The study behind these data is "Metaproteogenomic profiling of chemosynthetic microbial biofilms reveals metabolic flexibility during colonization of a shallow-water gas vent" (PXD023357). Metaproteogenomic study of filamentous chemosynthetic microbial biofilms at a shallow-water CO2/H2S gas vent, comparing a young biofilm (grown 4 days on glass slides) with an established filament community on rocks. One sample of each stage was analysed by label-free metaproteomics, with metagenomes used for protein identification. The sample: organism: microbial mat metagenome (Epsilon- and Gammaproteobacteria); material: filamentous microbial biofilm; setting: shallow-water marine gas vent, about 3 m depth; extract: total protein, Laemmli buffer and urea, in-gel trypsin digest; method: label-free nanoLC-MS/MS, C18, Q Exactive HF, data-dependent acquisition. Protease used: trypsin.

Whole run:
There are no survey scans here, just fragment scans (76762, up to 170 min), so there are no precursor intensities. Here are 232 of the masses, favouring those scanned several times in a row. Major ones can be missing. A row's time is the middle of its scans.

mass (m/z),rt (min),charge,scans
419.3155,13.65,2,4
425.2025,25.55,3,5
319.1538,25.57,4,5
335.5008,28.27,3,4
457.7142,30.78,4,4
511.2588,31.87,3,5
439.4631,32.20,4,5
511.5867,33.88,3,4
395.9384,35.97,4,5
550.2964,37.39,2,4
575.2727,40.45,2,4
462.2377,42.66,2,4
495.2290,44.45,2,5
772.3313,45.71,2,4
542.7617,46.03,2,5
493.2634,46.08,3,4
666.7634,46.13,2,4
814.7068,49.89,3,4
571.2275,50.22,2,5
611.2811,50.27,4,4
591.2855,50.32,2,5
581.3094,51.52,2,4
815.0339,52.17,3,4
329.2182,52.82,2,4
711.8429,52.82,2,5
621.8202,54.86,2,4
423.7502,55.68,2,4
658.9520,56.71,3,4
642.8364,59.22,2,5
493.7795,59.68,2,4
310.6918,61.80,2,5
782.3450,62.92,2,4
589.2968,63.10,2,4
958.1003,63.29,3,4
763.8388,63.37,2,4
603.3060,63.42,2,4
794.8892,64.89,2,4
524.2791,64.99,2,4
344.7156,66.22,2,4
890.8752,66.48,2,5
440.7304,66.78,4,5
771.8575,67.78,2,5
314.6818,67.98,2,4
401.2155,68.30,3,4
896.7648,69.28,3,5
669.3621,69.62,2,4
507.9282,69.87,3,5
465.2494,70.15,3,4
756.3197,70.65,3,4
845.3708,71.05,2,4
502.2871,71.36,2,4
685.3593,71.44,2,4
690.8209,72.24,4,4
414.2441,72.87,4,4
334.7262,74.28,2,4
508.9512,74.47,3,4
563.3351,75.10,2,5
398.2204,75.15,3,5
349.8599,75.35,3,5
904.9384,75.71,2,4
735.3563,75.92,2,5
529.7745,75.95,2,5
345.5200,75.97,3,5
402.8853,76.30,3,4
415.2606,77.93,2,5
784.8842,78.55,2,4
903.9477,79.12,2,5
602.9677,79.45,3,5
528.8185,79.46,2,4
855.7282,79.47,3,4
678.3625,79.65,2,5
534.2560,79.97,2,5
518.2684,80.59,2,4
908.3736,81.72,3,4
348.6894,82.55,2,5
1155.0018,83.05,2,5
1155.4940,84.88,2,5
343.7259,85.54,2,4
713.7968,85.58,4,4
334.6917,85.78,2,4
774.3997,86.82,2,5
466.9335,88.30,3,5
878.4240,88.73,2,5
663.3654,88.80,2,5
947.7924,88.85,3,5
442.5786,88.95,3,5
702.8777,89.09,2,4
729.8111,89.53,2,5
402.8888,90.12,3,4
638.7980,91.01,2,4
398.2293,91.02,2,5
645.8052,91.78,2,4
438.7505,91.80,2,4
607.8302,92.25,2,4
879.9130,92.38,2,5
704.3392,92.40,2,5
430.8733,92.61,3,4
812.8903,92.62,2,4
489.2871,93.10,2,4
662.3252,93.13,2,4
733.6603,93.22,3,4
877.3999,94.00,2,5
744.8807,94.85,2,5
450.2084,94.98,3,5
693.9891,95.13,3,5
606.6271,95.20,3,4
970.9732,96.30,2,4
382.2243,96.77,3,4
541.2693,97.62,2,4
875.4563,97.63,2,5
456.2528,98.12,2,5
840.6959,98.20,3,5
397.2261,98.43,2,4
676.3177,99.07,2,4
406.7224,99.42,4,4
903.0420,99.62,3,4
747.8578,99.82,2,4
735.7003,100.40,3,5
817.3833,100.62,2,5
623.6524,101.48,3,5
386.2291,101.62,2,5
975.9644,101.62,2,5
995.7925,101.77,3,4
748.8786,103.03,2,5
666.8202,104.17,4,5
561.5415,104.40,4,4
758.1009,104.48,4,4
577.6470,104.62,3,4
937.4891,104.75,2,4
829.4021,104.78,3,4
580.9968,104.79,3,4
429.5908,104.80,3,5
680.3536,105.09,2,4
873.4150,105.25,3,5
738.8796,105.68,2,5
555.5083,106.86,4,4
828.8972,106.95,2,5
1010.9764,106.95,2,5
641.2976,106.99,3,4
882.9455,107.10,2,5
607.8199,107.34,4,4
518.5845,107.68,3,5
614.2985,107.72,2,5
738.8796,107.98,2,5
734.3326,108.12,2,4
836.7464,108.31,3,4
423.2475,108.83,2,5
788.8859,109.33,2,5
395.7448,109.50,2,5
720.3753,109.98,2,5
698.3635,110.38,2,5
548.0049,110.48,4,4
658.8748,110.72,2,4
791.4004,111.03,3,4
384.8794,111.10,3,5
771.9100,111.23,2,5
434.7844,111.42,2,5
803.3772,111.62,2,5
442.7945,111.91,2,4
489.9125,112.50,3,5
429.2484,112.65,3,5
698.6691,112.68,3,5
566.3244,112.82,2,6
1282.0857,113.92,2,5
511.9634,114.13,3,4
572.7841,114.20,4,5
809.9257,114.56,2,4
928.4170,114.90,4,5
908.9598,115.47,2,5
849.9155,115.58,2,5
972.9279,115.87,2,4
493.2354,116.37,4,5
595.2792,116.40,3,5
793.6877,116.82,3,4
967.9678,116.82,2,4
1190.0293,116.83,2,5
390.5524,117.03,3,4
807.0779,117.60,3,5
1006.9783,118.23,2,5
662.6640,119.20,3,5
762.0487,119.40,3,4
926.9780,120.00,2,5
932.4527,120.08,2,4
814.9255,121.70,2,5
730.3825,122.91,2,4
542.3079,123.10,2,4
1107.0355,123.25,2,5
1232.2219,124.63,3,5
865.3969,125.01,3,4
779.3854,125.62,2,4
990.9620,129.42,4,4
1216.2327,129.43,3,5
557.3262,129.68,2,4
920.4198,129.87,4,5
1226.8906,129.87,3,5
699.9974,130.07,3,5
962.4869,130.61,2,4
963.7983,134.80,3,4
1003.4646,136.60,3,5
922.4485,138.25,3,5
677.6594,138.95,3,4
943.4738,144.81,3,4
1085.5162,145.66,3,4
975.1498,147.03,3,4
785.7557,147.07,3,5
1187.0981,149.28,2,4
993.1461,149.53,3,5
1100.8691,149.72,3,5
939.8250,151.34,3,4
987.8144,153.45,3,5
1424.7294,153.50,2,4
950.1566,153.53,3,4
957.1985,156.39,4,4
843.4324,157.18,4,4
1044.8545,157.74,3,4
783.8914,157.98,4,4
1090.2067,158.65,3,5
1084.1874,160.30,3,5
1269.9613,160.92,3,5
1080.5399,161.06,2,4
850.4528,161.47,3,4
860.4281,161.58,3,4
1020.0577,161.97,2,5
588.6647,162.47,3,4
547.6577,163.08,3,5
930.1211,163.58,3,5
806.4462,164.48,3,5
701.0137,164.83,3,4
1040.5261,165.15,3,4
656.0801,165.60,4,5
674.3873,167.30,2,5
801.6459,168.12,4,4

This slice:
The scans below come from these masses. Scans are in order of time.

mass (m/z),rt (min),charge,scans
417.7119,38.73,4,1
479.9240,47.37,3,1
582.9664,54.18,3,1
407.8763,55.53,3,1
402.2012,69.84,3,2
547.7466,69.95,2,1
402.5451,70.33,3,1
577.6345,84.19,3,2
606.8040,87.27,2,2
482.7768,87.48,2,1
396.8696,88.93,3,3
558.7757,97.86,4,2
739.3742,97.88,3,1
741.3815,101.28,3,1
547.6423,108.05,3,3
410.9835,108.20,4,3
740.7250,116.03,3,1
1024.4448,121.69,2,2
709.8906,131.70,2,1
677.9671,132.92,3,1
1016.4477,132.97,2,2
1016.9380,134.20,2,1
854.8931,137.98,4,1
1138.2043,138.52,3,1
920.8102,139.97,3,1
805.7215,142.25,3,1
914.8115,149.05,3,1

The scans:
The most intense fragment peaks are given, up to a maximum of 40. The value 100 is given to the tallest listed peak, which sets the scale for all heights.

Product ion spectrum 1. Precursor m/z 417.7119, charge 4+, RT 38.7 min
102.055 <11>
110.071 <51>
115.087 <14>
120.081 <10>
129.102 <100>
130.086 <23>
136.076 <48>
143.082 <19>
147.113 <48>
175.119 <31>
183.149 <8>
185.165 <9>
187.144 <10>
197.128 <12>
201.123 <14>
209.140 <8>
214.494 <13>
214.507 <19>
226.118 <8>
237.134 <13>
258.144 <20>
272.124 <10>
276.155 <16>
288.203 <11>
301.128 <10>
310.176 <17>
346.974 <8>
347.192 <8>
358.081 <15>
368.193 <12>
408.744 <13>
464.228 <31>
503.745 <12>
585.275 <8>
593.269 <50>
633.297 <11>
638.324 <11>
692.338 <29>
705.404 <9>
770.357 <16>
Peptide: KVGDVYHVHGHEYK, probability 99%
Explained peaks: 102.06 -> E immonium; 110.07 -> H immonium; 129.10 -> y_1-18; 130.09 -> y_1-17; 136.08 -> Y immonium; 147.11 -> y_1; 272.12 -> internal VGD; 310.18 -> y_2; 503.75 -> y_8^2; 585.28 -> y_9^2; 633.30 -> y_5; 770.36 -> y_6

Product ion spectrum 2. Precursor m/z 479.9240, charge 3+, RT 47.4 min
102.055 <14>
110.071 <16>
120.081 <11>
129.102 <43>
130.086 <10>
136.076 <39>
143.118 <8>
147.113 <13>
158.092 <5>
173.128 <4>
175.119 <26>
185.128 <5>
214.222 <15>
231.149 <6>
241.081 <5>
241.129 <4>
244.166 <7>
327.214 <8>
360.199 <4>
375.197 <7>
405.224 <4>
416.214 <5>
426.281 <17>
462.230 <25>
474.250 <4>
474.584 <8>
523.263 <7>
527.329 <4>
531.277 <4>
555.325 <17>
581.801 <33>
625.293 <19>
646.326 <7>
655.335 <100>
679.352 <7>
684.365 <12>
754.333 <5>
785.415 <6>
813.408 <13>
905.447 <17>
Peptide: KFTRPEGVYNAR, probability 99%
Explained peaks: 102.06 -> E immonium; 120.08 -> F immonium; 136.08 -> Y immonium; 158.09 -> y_1-17; 175.12 -> y_1; 360.20 -> y_3; 405.22 -> internal FTR; 474.25 -> p-17^3; 523.26 -> y_4; 531.28 -> y_9^2; 581.80 -> y_10^2; 646.33 -> y_11-18^2; 655.34 -> y_11^2; 679.35 -> y_6; 905.45 -> y_8

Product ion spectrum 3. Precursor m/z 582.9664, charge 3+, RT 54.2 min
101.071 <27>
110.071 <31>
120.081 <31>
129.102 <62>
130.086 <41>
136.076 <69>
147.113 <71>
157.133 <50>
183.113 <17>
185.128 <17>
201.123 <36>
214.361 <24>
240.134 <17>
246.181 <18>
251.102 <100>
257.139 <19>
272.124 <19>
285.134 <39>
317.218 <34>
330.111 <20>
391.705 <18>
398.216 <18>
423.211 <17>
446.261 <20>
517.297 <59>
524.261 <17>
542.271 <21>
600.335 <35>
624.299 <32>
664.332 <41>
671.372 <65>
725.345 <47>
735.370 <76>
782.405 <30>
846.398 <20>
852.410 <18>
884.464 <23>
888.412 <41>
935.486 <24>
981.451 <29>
Peptide: EKHFITGAQAM[Oxidation]AEAVK, probability 99%
Explained peaks: 101.07 -> Q immonium; 110.07 -> H immonium; 120.08 -> F immonium; 129.10 -> y_1-18; 130.09 -> y_1-17; 147.11 -> y_1; 240.13 -> b_2-18; 246.18 -> y_2; 272.12 -> internal AEA; 317.22 -> y_3; 398.22 -> internal HFI; 423.21 -> y_8-18^2; 446.26 -> y_4; 517.30 -> y_5; 524.26 -> b_4-18; 542.27 -> b_4; 600.34 -> y_6-64; 664.33 -> y_6; 671.37 -> y_7-64; 735.37 -> y_7; 846.40 -> y_8-17; 884.46 -> b_8

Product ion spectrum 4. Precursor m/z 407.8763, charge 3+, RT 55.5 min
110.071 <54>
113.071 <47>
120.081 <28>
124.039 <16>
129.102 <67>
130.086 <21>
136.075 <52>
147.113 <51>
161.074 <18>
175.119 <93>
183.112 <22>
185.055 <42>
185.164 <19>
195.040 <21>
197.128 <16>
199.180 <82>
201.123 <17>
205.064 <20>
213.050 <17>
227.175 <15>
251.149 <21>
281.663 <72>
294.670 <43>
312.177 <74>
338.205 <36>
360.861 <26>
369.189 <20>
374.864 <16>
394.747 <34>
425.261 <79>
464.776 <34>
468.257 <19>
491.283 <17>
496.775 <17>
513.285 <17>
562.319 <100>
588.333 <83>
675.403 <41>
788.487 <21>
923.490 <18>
Peptide: DNGM[Oxidation]LLHIHR, probability 99%
Explained peaks: 110.07 -> H immonium; 175.12 -> y_1; 199.18 -> internal LL-28; 205.06 -> internal GM[Oxidation]; 213.05 -> b_2-17; 227.18 -> internal LL; 251.15 -> internal LH; 281.66 -> y_4^2; 312.18 -> y_2; 338.21 -> y_5^2; 394.75 -> y_6^2; 425.26 -> y_3; 464.78 -> y_8-64^2; 496.78 -> y_8^2; 562.32 -> y_4; 675.40 -> y_5; 788.49 -> y_6

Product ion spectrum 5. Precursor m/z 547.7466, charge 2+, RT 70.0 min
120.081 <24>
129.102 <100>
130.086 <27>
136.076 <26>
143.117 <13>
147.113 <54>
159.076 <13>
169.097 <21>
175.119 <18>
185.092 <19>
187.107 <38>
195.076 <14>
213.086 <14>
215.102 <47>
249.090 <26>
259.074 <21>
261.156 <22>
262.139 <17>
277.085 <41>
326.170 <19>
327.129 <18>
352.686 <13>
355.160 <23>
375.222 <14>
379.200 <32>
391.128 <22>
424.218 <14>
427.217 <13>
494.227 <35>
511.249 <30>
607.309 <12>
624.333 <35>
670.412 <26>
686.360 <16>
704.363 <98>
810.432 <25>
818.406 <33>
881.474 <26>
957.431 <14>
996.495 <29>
Peptide: no peptide assigned

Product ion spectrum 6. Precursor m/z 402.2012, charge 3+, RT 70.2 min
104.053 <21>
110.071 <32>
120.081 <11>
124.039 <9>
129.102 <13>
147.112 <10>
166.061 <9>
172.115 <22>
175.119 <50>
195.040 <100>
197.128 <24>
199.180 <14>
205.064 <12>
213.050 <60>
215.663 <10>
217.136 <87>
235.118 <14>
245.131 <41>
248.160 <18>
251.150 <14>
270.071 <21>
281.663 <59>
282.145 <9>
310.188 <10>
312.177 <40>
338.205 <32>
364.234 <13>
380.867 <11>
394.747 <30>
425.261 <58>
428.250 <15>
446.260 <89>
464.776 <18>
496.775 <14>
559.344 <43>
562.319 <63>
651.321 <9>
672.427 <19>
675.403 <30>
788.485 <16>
Relative to scan 4, this peptide measures about 17.03 Da lighter. The peaks in common include that scan's y_3, y_4, y_4^2, y_5, y_5^2, y_6, y_6^2 and y_8^2.
Peptide: DN[Ammonia-loss]GM[Oxidation]LLHIHR, probability 75%
Explained peaks: 104.05 -> M immonium; 110.07 -> H immonium; 175.12 -> y_1; 195.04 -> b_2-18; 205.06 -> internal GM[Oxidation]; 213.05 -> b_2; 251.15 -> internal LH; 270.07 -> b_3; 281.66 -> y_4^2; 312.18 -> y_2; 338.21 -> y_5^2; 364.23 -> internal LLH; 380.87 -> p-64^3; 394.75 -> y_6^2; 425.26 -> y_3; 464.78 -> y_8-64^2; 496.78 -> y_8^2; 562.32 -> y_4; 675.40 -> y_5; 788.49 -> y_6

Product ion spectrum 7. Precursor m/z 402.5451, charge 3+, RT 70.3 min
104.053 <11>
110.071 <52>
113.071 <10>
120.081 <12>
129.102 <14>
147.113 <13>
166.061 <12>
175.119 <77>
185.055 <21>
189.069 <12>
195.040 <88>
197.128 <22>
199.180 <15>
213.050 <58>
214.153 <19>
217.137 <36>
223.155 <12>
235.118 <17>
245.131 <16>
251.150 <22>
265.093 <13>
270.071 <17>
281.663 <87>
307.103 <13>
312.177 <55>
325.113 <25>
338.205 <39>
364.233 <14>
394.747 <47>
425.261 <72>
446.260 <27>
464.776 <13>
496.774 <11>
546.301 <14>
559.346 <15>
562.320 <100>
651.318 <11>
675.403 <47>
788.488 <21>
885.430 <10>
Against scan 4, the neutral mass is about 15.99 Da lighter. The peaks in common include scan 4's y_2, y_3, y_4, y_4^2, y_5, y_5^2, y_6 and y_6^2.
Peptide: DNGMLLHIHR, probability 99%
Explained peaks: 104.05 -> M immonium; 110.07 -> H immonium; 175.12 -> y_1; 189.07 -> internal GM; 213.05 -> b_2-17; 217.14 -> internal ML-28; 223.16 -> internal LH-28; 245.13 -> internal ML; 251.15 -> internal LH; 270.07 -> b_3-17; 281.66 -> y_4^2; 312.18 -> y_2; 338.21 -> y_5^2; 364.23 -> internal LLH; 394.75 -> y_6^2; 425.26 -> y_3; 562.32 -> y_4; 675.40 -> y_5; 788.49 -> y_6

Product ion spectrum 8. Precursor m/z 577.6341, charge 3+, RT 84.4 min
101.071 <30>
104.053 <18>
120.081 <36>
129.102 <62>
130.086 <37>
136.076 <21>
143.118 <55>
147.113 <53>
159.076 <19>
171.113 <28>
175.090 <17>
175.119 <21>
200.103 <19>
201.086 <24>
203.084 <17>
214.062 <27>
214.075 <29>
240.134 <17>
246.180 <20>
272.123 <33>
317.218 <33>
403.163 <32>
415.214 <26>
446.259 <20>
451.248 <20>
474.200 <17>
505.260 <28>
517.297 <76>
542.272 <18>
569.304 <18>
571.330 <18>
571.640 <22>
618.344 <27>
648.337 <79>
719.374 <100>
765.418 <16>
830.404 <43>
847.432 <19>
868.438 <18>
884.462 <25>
Against scan 3, this peptide measures about 16.00 Da lighter. The peaks in common include that scan's b_4, b_8, y_1, y_2, y_3, y_4 and y_5. Shifted by that mass: scan 3's y_6 to 648.34, y_7 to 719.37.
Peptide: EKHFITGAQAMAEAVK, probability 99%
Explained peaks: 101.07 -> Q immonium; 104.05 -> M immonium; 120.08 -> F immonium; 129.10 -> y_1-18; 130.09 -> y_1-17; 143.12 -> internal AV-28; 147.11 -> y_1; 159.08 -> internal TG; 171.11 -> internal AV; 175.09 -> internal AM-28; 200.10 -> internal AQ; 201.09 -> internal AE; 203.08 -> internal AM; 240.13 -> b_2-18; 246.18 -> y_2; 272.12 -> internal AEA; 317.22 -> y_3; 403.16 -> internal AMAE; 415.21 -> y_8-18^2; 446.26 -> y_4; 517.30 -> y_5; 542.27 -> b_4; 648.34 -> y_6; 719.37 -> y_7; 830.40 -> y_8-17; 847.43 -> y_8; 884.46 -> b_8

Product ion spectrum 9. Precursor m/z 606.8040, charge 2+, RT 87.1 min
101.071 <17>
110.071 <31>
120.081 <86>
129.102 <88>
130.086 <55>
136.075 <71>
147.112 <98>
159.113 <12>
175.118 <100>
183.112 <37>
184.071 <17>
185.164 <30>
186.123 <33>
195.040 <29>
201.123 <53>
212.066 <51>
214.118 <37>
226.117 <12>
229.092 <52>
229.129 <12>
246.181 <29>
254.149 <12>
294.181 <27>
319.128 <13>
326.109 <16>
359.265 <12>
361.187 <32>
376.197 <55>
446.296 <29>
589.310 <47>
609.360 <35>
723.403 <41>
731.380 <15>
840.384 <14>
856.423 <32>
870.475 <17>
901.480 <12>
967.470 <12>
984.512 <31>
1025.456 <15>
Peptide: NNNFNYSLVK, probability 99%
Explained peaks: 120.08 -> F immonium; 129.10 -> y_1-18; 130.09 -> y_1-17; 136.08 -> Y immonium; 147.11 -> y_1; 183.11 -> internal SL-18; 201.12 -> internal SL; 212.07 -> b_2-17; 229.09 -> b_2; 246.18 -> y_2; 326.11 -> b_3-17; 359.27 -> y_3; 446.30 -> y_4; 609.36 -> y_5; 723.40 -> y_6; 870.48 -> y_7; 984.51 -> y_8

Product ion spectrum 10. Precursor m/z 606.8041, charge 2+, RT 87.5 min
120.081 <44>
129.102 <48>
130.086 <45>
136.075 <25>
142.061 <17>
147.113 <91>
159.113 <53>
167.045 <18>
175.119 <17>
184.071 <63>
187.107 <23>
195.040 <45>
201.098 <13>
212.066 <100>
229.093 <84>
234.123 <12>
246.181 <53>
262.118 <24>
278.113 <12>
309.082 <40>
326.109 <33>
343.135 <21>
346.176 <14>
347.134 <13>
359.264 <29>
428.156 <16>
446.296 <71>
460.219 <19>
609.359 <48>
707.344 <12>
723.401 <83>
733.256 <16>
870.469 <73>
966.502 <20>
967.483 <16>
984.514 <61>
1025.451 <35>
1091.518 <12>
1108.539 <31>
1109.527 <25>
The same precursor as scan 9 and at about the same time. Recurring here: that scan's y_1, y_2, y_3, y_4, y_5, y_6, y_7 and y_8.
Peptide: NNNFNYSLVK, probability 99%
Explained peaks: 120.08 -> F immonium; 129.10 -> y_1-18; 130.09 -> y_1-17; 136.08 -> Y immonium; 147.11 -> y_1; 201.10 -> a_2; 212.07 -> b_2-17; 229.09 -> b_2; 234.12 -> internal NF-28; 246.18 -> y_2; 262.12 -> internal NF; 278.11 -> internal NY; 326.11 -> b_3-17; 343.14 -> b_3; 359.26 -> y_3; 446.30 -> y_4; 609.36 -> y_5; 723.40 -> y_6; 870.47 -> y_7; 966.50 -> y_8-18; 967.48 -> y_8-17; 984.51 -> y_8

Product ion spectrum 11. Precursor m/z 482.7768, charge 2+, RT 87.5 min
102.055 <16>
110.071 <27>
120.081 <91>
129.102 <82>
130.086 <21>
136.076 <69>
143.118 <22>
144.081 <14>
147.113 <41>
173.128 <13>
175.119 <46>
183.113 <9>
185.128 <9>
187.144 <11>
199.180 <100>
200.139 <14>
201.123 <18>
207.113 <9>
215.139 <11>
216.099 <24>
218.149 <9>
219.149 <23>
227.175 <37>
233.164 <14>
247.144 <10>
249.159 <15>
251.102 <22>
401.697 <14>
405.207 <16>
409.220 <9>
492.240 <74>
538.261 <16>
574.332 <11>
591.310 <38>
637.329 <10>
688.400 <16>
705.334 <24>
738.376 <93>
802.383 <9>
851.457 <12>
Peptide: LLFVSGNSK, probability 99%
Explained peaks: 120.08 -> F immonium; 129.10 -> y_1-18; 130.09 -> y_1-17; 147.11 -> y_1; 199.18 -> a_2; 219.15 -> internal FV-28; 227.18 -> b_2; 247.14 -> internal FV; 405.21 -> y_4; 492.24 -> y_5; 591.31 -> y_6; 738.38 -> y_7; 851.46 -> y_8

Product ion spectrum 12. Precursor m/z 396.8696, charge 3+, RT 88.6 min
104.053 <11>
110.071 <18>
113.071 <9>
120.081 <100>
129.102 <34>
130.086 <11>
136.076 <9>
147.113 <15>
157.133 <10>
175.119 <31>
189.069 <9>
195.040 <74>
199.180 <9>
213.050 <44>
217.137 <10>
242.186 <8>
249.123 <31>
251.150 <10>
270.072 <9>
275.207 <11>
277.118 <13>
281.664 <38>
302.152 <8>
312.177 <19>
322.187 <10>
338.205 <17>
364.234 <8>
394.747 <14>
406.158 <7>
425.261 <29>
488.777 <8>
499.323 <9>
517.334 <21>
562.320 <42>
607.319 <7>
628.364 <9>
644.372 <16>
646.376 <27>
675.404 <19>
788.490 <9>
Against scan 7, the neutral mass is about 17.03 Da lighter. The peaks in common include that scan's y_2, y_3, y_4, y_4^2, y_5, y_5^2, y_6 and y_6^2.
Peptide: DN[Ammonia-loss]GMLLHIHR, probability 75%
Explained peaks: 104.05 -> M immonium; 110.07 -> H immonium; 175.12 -> y_1; 189.07 -> internal GM; 195.04 -> b_2-18; 213.05 -> b_2; 251.15 -> internal LH; 270.07 -> b_3; 281.66 -> y_4^2; 302.15 -> internal GML; 312.18 -> y_2; 338.21 -> y_5^2; 364.23 -> internal LLH; 394.75 -> y_6^2; 425.26 -> y_3; 488.78 -> y_8^2; 562.32 -> y_4; 675.40 -> y_5; 788.49 -> y_6

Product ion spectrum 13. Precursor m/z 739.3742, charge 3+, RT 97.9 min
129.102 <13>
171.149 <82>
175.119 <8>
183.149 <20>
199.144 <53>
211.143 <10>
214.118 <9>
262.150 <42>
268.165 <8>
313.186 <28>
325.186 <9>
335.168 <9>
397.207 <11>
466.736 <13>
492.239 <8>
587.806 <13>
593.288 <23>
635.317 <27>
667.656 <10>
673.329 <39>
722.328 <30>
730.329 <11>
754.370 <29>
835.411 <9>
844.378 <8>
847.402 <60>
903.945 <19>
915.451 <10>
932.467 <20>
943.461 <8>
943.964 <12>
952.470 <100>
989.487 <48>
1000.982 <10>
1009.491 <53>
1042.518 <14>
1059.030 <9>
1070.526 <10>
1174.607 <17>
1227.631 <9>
Peptide: VVNPLGEPVDGKGPIETTESR and a sodium ion in place of a proton (+21.982 Da), position not fixed by the fragments, probability 90%
Explained peaks: 171.15 -> a_2; 175.12 -> y_1; 183.15 -> internal PL-28; 199.14 -> b_2; 211.14 -> internal PL; 214.12 -> internal VN; 262.15 -> y_2; 268.17 -> internal PLG; 313.19 -> b_3; 325.19 -> internal NPL; 397.21 -> internal PLGE; 466.74 -> y_8^2; 492.24 -> y_4; 587.81 -> y_11^2; 593.29 -> y_5; 635.32 -> y_18^3; 673.33 -> y_19^3; 722.33 -> y_6; 754.37 -> y_14^2; 835.41 -> y_7; 847.40 -> y_16^2; 903.95 -> y_17^2; 932.47 -> y_8; 943.46 -> y_18-18^2; 943.96 -> y_18-17^2; 952.47 -> y_18^2; 989.49 -> y_9; 1000.98 -> y_19-17^2; 1009.49 -> y_19^2; 1042.52 -> b_10; 1059.03 -> y_20^2; 1174.61 -> y_11; 1227.63 -> b_12

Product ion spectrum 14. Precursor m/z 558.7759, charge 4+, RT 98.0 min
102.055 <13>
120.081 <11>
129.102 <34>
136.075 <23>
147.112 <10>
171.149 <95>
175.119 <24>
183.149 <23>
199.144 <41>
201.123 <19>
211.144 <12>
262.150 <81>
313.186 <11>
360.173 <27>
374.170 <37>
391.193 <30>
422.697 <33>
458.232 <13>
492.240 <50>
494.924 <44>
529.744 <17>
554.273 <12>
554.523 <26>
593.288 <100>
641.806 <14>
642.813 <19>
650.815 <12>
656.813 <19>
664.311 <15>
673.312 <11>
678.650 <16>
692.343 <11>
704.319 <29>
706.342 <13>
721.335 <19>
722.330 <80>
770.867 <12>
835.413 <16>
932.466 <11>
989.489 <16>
Against scan 13, the neutral mass is about 15.97 Da heavier. The peaks in common include scan 13's y_1, y_2, y_4, y_5, y_6, y_7, y_8 and y_9. Moved by the same mass, divided by the ion's charge: scan 13's y_19^3 to 678.65.
Peptide: VVNPLGEPVDGKGPIETTESR plus a calcium ion in place of two protons (+37.947 Da), site not determined, probability 90%
Explained peaks: 102.06 -> E immonium; 171.15 -> a_2; 175.12 -> y_1; 183.15 -> internal PL-28; 199.14 -> b_2; 211.14 -> internal PL; 262.15 -> y_2; 313.19 -> b_3; 374.17 -> y_3-17; 391.19 -> y_3; 492.24 -> y_4; 554.27 -> p-18^4; 554.52 -> p-17^4; 593.29 -> y_5; 641.81 -> b_13-18^2; 650.82 -> b_13^2; 678.65 -> y_19^3; 704.32 -> y_6-18; 722.33 -> y_6; 835.41 -> y_7; 932.47 -> y_8; 989.49 -> y_9

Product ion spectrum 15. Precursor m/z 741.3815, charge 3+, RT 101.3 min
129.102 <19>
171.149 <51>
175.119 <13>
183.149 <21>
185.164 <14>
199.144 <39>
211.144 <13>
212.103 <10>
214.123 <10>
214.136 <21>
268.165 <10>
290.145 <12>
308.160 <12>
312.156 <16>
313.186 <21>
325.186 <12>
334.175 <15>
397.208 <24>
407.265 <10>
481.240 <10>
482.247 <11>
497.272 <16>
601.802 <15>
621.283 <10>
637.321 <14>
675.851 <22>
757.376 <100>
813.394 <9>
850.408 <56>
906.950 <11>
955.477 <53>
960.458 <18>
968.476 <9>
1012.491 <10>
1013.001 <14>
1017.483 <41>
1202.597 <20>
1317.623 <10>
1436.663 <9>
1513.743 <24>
Relative to scan 13, the neutral mass is about 6.02 Da heavier. Recurring here: that scan's b_2, b_3 and y_1. Moved by the same mass, divided by the ion's charge: that scan's y_14^2 to 757.38, y_16^2 to 850.41, y_17^2 to 906.95, y_18^2 to 955.48, y_18^3 to 637.32.
Peptide: VVNPLGEPVDGKGPIETTES[Formyl]R, probability 80%
Explained peaks: 171.15 -> a_2; 175.12 -> y_1; 183.15 -> internal PL-28; 199.14 -> b_2; 211.14 -> internal PL; 212.10 -> internal NP; 268.17 -> internal PLG; 290.15 -> y_2; 312.16 -> internal PVD; 313.19 -> b_3; 325.19 -> internal NPL; 397.21 -> internal PLGE; 497.27 -> internal PVDGK; 601.80 -> y_11^2; 621.28 -> y_5; 637.32 -> y_18^3; 757.38 -> y_14^2; 850.41 -> y_16^2; 906.95 -> y_17^2; 955.48 -> y_18^2; 960.46 -> y_8; 1012.49 -> y_19^2; 1013.00 -> y_19^2 13C; 1017.48 -> y_9; 1202.60 -> y_11; 1317.62 -> y_12; 1513.74 -> y_14

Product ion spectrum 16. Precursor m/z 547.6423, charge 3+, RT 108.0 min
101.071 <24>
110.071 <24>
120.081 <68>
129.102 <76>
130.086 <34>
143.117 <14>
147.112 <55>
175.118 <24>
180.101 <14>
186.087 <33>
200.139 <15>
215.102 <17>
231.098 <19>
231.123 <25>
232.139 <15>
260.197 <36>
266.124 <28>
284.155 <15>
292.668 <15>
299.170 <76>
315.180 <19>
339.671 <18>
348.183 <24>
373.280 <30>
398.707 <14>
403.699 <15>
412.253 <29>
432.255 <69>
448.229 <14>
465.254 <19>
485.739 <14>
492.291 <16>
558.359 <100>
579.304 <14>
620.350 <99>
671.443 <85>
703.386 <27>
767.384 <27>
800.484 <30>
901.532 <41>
Peptide: AKHQFQTEIGQLLK, probability 99%
Explained peaks: 101.07 -> Q immonium; 110.07 -> H immonium; 120.08 -> F immonium; 129.10 -> y_1-18; 130.09 -> y_1-17; 147.11 -> y_1; 186.09 -> internal GQ; 200.14 -> b_2; 231.10 -> internal TE; 260.20 -> y_2; 266.12 -> internal HQ; 299.17 -> internal IGQ; 373.28 -> y_3; 412.25 -> internal IGQL; 448.23 -> b_4-17; 465.25 -> b_4; 485.74 -> b_8^2; 558.36 -> y_5; 671.44 -> y_6; 800.48 -> y_7; 901.53 -> y_8

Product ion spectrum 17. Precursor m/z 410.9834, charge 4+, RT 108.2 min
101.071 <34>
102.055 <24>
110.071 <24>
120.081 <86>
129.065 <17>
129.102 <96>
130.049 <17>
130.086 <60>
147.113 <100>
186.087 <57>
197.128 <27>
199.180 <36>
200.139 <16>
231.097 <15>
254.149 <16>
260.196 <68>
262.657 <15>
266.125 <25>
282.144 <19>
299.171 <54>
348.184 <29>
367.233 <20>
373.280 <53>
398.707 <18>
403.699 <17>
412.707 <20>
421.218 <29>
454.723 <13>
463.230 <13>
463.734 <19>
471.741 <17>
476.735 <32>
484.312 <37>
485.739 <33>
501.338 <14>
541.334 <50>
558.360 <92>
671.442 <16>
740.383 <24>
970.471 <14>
The same neutral mass as scan 16, in a different charge state and at about the same time. The peaks in common include scan 16's b_2, b_8^2, y_1, y_2, y_3, y_5 and y_6.
Peptide: AKHQFQTEIGQLLK, probability 99%
Explained peaks: 101.07 -> Q immonium; 102.06 -> E immonium; 110.07 -> H immonium; 120.08 -> F immonium; 129.10 -> y_1-18; 130.09 -> y_1-17; 147.11 -> y_1; 186.09 -> internal GQ; 200.14 -> b_2; 231.10 -> internal TE; 260.20 -> y_2; 266.13 -> internal HQ; 299.17 -> internal IGQ; 373.28 -> y_3; 412.71 -> b_7-17^2; 421.22 -> b_7^2; 476.74 -> b_8-18^2; 484.31 -> y_4-17; 485.74 -> b_8^2; 501.34 -> y_4; 541.33 -> y_5-17; 558.36 -> y_5; 671.44 -> y_6; 740.38 -> b_6; 970.47 -> b_8

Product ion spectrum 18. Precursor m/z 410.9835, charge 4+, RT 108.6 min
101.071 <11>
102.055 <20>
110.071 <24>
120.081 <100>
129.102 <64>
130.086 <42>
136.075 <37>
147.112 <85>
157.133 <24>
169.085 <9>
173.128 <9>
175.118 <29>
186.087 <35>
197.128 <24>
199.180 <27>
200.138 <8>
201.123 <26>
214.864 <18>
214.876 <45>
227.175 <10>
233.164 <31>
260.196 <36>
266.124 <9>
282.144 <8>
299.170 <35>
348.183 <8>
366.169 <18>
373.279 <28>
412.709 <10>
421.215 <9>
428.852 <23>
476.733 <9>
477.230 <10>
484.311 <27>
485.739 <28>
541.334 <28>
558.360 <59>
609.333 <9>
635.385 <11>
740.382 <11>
The same neutral mass as scan 16, in a different charge state. Recurring here: scan 16's b_2, b_8^2, y_1, y_2, y_3 and y_5.
Peptide: AKHQFQTEIGQLLK, probability 99%
Explained peaks: 101.07 -> Q immonium; 102.06 -> E immonium; 110.07 -> H immonium; 120.08 -> F immonium; 129.10 -> y_1-18; 130.09 -> y_1-17; 147.11 -> y_1; 186.09 -> internal GQ; 199.18 -> internal LL-28; 200.14 -> b_2; 227.18 -> internal LL; 260.20 -> y_2; 266.12 -> internal HQ; 299.17 -> internal IGQ; 373.28 -> y_3; 412.71 -> b_7-17^2; 421.22 -> b_7^2; 476.73 -> b_8-18^2; 477.23 -> b_8-17^2; 484.31 -> y_4-17; 485.74 -> b_8^2; 541.33 -> y_5-17; 558.36 -> y_5; 740.38 -> b_6

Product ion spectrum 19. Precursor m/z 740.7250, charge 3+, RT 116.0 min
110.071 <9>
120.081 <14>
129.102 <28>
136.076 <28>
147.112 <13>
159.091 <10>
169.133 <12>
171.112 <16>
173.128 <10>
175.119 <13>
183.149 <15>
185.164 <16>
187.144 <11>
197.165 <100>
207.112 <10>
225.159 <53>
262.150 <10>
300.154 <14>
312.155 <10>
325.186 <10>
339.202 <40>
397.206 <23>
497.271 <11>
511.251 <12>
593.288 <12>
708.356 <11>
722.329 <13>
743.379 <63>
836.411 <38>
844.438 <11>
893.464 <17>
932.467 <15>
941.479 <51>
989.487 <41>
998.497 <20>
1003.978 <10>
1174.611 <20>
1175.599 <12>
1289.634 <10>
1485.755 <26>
Against scan 13, this peptide measures about 4.05 Da heavier. The peaks in common include that scan's y_1, y_2, y_5, y_6, y_8, y_9 and y_11.
Peptide: [Delta:H(2)C(2)]-VVNPLGEPVDGKGPIETTESR, probability 80%
Explained peaks: 171.11 -> internal LG; 175.12 -> y_1; 197.17 -> a_2; 225.16 -> b_2; 262.15 -> y_2; 300.15 -> internal LGE; 312.16 -> internal PVD; 325.19 -> internal NPL; 339.20 -> b_3; 397.21 -> internal PLGE; 497.27 -> internal PVDGK; 593.29 -> y_5; 722.33 -> y_6; 743.38 -> y_14^2; 836.41 -> y_16^2; 932.47 -> y_8; 941.48 -> y_18^2; 989.49 -> y_9; 998.50 -> y_19^2; 1174.61 -> y_11; 1289.63 -> y_12; 1485.76 -> y_14

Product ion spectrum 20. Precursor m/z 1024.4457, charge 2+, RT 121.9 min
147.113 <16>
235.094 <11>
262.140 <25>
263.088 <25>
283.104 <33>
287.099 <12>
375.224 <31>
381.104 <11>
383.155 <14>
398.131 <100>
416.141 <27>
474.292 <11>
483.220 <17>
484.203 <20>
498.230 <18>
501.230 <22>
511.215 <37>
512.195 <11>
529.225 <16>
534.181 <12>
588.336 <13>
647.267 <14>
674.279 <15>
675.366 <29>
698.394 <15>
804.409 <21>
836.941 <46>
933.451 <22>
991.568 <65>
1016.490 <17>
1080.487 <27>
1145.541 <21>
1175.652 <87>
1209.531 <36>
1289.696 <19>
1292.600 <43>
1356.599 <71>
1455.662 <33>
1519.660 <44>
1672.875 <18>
Peptide: EGNDLYFEM[Oxidation]EESNVLDK, probability 99%
Explained peaks: 147.11 -> y_1; 262.14 -> y_2; 283.10 -> b_3-18; 287.10 -> internal GND; 375.22 -> y_3; 398.13 -> b_4-18; 416.14 -> b_4; 474.29 -> y_4; 501.23 -> a_5; 511.22 -> b_5-18; 512.20 -> b_5-17; 529.23 -> b_5; 588.34 -> y_5; 674.28 -> b_6-18; 675.37 -> y_6; 804.41 -> y_7; 933.45 -> y_8; 1016.49 -> y_9-64; 1080.49 -> y_9; 1209.53 -> y_10; 1292.60 -> y_11-64; 1356.60 -> y_11; 1455.66 -> y_12-64; 1519.66 -> y_12
Probably mixed in: MMIPAGSANPSPPVGPALGQR, 2+, precursor 1024.53. Ions: 263.09 -> b_2; 698.39 -> y_7; 991.57 -> y_10; 1175.65 -> y_12; 1289.70 -> y_13; 1672.88 -> y_18

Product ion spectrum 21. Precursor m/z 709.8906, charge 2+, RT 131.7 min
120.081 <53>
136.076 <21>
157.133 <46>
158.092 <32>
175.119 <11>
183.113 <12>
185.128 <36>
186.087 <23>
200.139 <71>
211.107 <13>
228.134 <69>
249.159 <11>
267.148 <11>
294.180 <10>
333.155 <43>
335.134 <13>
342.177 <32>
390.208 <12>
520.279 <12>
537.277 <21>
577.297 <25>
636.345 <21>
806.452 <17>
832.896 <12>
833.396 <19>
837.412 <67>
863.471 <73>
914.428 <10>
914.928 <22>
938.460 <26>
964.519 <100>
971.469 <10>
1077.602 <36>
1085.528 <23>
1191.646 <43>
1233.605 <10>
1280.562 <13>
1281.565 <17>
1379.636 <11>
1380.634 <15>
Peptide: NLNLTGGLVFSQR, probability 99%
Explained peaks: 120.08 -> F immonium; 158.09 -> y_1-17; 175.12 -> y_1; 200.14 -> a_2; 211.11 -> b_2-17; 228.13 -> b_2; 342.18 -> b_3; 390.21 -> y_3; 537.28 -> y_4; 636.35 -> y_5; 806.45 -> y_7; 863.47 -> y_8; 964.52 -> y_9; 1077.60 -> y_10; 1191.65 -> y_11
Probably mixed in: NAFFTPYGPEFK, 2+, precursor 709.34. Ions: 186.09 -> b_2; 294.18 -> y_2; 333.16 -> b_3; 520.28 -> y_4; 577.30 -> y_5; 837.41 -> y_7; 938.46 -> y_8; 1085.53 -> y_9

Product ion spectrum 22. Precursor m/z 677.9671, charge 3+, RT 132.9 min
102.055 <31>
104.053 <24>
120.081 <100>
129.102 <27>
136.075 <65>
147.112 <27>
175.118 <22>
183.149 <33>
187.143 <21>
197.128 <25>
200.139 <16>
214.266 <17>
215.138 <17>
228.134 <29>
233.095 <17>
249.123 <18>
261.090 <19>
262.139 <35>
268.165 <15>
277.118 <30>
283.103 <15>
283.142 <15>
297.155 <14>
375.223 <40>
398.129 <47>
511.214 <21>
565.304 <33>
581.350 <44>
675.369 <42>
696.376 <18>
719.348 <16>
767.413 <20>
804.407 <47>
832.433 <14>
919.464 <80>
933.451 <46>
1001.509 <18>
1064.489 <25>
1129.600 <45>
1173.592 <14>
Compared with scan 20, the neutral mass is about 16.00 Da lighter. Shared peaks include scan 20's y_1, y_2, y_3, y_6, y_7 and y_8. Shifted by that mass: that scan's y_9 to 1064.49.
Peptide: EGNDLYFEMEESNVLDK, probability 90%
Explained peaks: 102.06 -> a_1; 104.05 -> M immonium; 120.08 -> F immonium; 129.10 -> y_1-18; 136.08 -> Y immonium; 147.11 -> y_1; 233.10 -> internal EM-28; 249.12 -> internal FE-28; 261.09 -> internal EM; 262.14 -> y_2; 277.12 -> internal FE; 283.10 -> b_3-18; 375.22 -> y_3; 398.13 -> b_4-18; 511.21 -> b_5-18; 675.37 -> y_6; 804.41 -> y_7; 933.45 -> y_8; 1064.49 -> y_9

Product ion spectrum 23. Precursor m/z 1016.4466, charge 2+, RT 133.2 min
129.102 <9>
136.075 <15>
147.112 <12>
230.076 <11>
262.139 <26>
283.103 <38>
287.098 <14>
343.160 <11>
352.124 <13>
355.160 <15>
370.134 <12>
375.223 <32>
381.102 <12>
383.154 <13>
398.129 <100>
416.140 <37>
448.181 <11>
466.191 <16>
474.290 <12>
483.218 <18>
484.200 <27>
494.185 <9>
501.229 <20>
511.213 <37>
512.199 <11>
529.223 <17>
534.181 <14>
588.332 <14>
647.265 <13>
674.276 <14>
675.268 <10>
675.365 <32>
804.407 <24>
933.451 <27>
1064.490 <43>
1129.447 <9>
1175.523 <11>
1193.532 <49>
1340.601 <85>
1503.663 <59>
Same neutral mass as scan 22, at another charge and at about the same time. Recurring here: scan 22's y_1, y_2, y_3, y_6, y_7, y_8 and y_9.
Peptide: EGNDLYFEMEESNVLDK, probability 99%
Explained peaks: 129.10 -> y_1-18; 136.08 -> Y immonium; 147.11 -> y_1; 230.08 -> internal ND; 262.14 -> y_2; 283.10 -> b_3-18; 287.10 -> internal GND; 343.16 -> internal NDL; 375.22 -> y_3; 398.13 -> b_4-18; 416.14 -> b_4; 474.29 -> y_4; 501.23 -> a_5; 511.21 -> b_5-18; 512.20 -> b_5-17; 529.22 -> b_5; 588.33 -> y_5; 674.28 -> b_6-18; 675.37 -> y_6; 804.41 -> y_7; 933.45 -> y_8; 1064.49 -> y_9; 1175.52 -> y_10-18; 1193.53 -> y_10; 1340.60 -> y_11; 1503.66 -> y_12

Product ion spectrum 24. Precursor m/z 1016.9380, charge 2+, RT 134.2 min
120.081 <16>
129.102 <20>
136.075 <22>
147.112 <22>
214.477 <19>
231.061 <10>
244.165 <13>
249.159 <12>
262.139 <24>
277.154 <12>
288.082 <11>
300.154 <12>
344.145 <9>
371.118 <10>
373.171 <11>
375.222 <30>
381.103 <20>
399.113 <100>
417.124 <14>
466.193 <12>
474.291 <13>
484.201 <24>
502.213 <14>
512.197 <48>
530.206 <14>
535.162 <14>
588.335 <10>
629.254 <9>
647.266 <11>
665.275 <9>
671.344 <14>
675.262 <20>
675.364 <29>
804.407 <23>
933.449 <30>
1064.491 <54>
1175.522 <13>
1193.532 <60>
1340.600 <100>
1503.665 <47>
Compared with scan 22, this peptide measures about 0.98 Da heavier. The peaks in common include that scan's y_1, y_2, y_3, y_6, y_7, y_8 and y_9.
Peptide: EGN[Deamidated]DLYFEMEESNVLDK, probability 95%
Explained peaks: 120.08 -> F immonium; 129.10 -> y_1-18; 136.08 -> Y immonium; 147.11 -> y_1; 231.06 -> internal N[Deamidated]D; 249.16 -> internal LY-28; 262.14 -> y_2; 277.15 -> internal LY; 288.08 -> internal GN[Deamidated]D; 344.15 -> internal N[Deamidated]DL; 375.22 -> y_3; 399.11 -> b_4-18; 417.12 -> b_4; 474.29 -> y_4; 502.21 -> a_5; 512.20 -> b_5-18; 530.21 -> b_5; 588.34 -> y_5; 675.26 -> b_6-18; 675.36 -> y_6; 804.41 -> y_7; 933.45 -> y_8; 1064.49 -> y_9; 1175.52 -> y_10-18; 1193.53 -> y_10; 1340.60 -> y_11; 1503.67 -> y_12

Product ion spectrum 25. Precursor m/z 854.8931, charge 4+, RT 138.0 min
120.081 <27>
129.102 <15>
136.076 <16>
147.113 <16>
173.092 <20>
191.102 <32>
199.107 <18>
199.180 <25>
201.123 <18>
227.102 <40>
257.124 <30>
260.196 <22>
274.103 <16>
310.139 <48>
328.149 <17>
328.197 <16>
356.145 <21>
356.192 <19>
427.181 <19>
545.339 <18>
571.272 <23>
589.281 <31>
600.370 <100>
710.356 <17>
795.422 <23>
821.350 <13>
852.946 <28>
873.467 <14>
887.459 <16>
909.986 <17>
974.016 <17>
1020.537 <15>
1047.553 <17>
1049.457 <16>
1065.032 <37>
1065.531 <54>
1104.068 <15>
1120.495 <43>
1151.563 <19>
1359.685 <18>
Peptide: AANVC[Carbamidomethyl]YSM[Oxidation]VN[Deamidated]GAPEEAIMVTHTFSADESGVLK selected as M+1, probability 60%
Explained peaks: 120.08 -> F immonium; 129.10 -> y_1-18; 136.08 -> Y immonium; 147.11 -> y_1; 257.12 -> b_3; 260.20 -> y_2; 328.20 -> a_4; 356.19 -> b_4; 887.46 -> y_9-18

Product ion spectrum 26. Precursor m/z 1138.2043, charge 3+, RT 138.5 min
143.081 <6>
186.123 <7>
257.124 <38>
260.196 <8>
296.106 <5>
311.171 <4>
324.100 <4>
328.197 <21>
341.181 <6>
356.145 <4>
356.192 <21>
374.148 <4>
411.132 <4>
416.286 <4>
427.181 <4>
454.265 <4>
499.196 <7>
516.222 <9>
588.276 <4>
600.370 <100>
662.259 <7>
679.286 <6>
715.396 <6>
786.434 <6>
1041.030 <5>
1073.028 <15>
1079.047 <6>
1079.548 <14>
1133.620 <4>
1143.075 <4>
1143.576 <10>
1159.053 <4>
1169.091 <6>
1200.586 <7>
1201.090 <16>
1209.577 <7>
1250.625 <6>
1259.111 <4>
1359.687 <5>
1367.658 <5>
Peptide: AANVC[Carbamidomethyl]YSMVNGAPEEAIMVTHTFSAD[Methyl]ESGVLK, probability 15%; else AANVC[Carbamidomethyl]YSMVNGAPEEAIMVTHTFSADE[Methyl]SGVLK, probability 5%; else AANVC[Carbamidomethyl]YSMVNGAPE[Methyl]EAIMVTHTFSADESGVLK, probability 5%; else AANVC[Carbamidomethyl]YSMVNGAPEE[Methyl]AIMVTHTFSADESGVLK, probability 5%
Too few site-determining ions to place the modification firmly.
Explained peaks for the first candidate: 143.08 -> b_2; 257.12 -> b_3; 260.20 -> y_2; 328.20 -> a_4; 356.15 -> internal PEE; 356.19 -> b_4; 374.15 -> internal NVC[Carbamidomethyl]; 411.13 -> internal C[Carbamidomethyl]YS; 416.29 -> y_4; 427.18 -> internal APEE; 499.20 -> b_5-17; 516.22 -> b_5; 662.26 -> b_6-17; 679.29 -> b_6; 1367.66 -> y_26^2

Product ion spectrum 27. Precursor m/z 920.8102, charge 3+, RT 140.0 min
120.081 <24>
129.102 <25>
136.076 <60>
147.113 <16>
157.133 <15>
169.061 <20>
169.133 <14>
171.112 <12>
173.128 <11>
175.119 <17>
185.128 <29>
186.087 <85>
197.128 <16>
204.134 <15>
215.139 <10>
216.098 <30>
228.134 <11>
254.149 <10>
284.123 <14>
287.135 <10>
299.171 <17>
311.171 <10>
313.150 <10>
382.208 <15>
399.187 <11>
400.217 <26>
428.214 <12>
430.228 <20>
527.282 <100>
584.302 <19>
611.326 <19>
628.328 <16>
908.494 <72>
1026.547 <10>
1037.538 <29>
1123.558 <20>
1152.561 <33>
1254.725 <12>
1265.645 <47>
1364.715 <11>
Peptide: IASQIGSGLTGVM[Oxidation]YVLDEPSIGLHER selected as M+2, probability 90%
Explained peaks: 136.08 -> Y immonium; 157.13 -> a_2; 171.11 -> internal IG; 175.12 -> y_1; 185.13 -> b_2; 197.13 -> internal LT-18; 215.14 -> internal LT; 216.10 -> internal SQ; 254.15 -> b_3-18; 287.14 -> y_2-17; 299.17 -> internal QIG; 382.21 -> b_4-18; 400.22 -> b_4; 611.33 -> y_5; 908.49 -> y_8; 1037.54 -> y_9; 1123.56 -> y_21^2; 1152.56 -> y_10; 1265.65 -> y_11; 1364.72 -> y_12

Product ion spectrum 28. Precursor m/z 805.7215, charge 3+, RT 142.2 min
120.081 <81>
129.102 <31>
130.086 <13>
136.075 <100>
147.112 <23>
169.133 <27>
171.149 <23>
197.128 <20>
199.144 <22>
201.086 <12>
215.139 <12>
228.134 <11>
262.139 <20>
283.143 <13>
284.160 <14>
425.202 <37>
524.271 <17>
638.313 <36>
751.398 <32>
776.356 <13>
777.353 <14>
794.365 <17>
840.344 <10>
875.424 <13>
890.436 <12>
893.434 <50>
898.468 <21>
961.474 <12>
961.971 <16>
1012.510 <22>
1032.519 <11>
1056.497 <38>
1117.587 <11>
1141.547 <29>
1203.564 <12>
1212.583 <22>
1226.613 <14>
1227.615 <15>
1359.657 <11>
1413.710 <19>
Peptide: KEATGYGSVYFAENFLNVYDK, probability 99%
Explained peaks: 120.08 -> F immonium; 129.10 -> y_1-18; 130.09 -> y_1-17; 136.08 -> Y immonium; 147.11 -> y_1; 201.09 -> internal EA; 228.13 -> internal LN; 262.14 -> y_2; 425.20 -> y_3; 524.27 -> y_4; 638.31 -> y_5; 751.40 -> y_6; 776.36 -> b_8-18; 794.37 -> b_8; 875.42 -> b_9-18; 893.43 -> b_9; 898.47 -> y_7; 1012.51 -> y_8; 1056.50 -> b_10; 1141.55 -> y_9; 1203.56 -> b_11; 1212.58 -> y_10; 1359.66 -> y_11

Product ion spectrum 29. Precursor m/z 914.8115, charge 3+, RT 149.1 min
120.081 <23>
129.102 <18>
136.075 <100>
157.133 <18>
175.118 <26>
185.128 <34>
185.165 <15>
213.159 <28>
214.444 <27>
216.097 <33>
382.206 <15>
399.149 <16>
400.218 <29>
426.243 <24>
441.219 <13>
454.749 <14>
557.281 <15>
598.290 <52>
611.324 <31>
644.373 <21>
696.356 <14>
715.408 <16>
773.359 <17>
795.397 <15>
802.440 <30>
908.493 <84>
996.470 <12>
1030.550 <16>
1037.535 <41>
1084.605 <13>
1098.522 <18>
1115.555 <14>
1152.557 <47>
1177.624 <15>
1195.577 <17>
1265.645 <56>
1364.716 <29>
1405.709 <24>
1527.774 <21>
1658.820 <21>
Peptide: IASQIGSGLTGVMYVLDEPSIGLHER, probability 99%
Explained peaks: 136.08 -> Y immonium; 157.13 -> a_2; 175.12 -> y_1; 185.13 -> b_2; 185.17 -> internal VL-28; 213.16 -> internal VL; 216.10 -> internal SQ; 382.21 -> b_4-18; 400.22 -> b_4; 441.22 -> y_3; 454.75 -> y_8^2; 611.32 -> y_5; 908.49 -> y_8; 1037.54 -> y_9; 1084.61 -> b_12; 1115.56 -> y_21^2; 1152.56 -> y_10; 1265.65 -> y_11; 1364.72 -> y_12; 1527.77 -> y_13; 1658.82 -> y_14

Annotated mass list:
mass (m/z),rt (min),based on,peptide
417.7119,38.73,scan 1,KVGDVYHVHGHEYK
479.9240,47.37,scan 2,KFTRPEGVYNAR
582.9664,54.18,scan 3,EKHFITGAQAM[Oxidation]AEAVK
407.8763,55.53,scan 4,DNGM[Oxidation]LLHIHR
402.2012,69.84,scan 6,DN[Ammonia-loss]GM[Oxidation]LLHIHR (uncertain)
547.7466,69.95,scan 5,no label
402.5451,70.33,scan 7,DNGMLLHIHR
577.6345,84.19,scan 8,EKHFITGAQAMAEAVK
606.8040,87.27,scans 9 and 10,NNNFNYSLVK
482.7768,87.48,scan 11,LLFVSGNSK
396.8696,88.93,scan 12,DN[Ammonia-loss]GMLLHIHR (uncertain)
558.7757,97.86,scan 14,VVNPLGEPVDGKGPIETTESR + a calcium ion in place of two protons (+37.947 Da) (site open)
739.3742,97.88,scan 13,"VVNPLGEPVDGKGPIETTESR plus a sodium ion in place of a proton (+21.982 Da), site not determined"
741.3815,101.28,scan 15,VVNPLGEPVDGKGPIETTES[Formyl]R (uncertain)
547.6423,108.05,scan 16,AKHQFQTEIGQLLK
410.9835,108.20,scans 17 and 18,AKHQFQTEIGQLLK
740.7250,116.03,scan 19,[Delta:H(2)C(2)]-VVNPLGEPVDGKGPIETTESR (uncertain)
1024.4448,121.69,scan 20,EGNDLYFEM[Oxidation]EESNVLDK
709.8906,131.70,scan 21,NLNLTGGLVFSQR
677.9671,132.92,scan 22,EGNDLYFEMEESNVLDK
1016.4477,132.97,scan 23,EGNDLYFEMEESNVLDK
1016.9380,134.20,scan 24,EGN[Deamidated]DLYFEMEESNVLDK
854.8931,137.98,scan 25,AANVC[Carbamidomethyl]YSM[Oxidation]VN[Deamidated]GAPEEAIMVTHTFSADESGVLK selected as M+1 (uncertain)
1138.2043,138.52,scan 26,AANVC[Carbamidomethyl]YSMVNGAPEEAIMVTHTFSAD[Methyl]ESGVLK (only a guess)
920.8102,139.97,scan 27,IASQIGSGLTGVM[Oxidation]YVLDEPSIGLHER selected as M+2
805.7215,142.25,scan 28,KEATGYGSVYFAENFLNVYDK
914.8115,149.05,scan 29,IASQIGSGLTGVMYVLDEPSIGLHER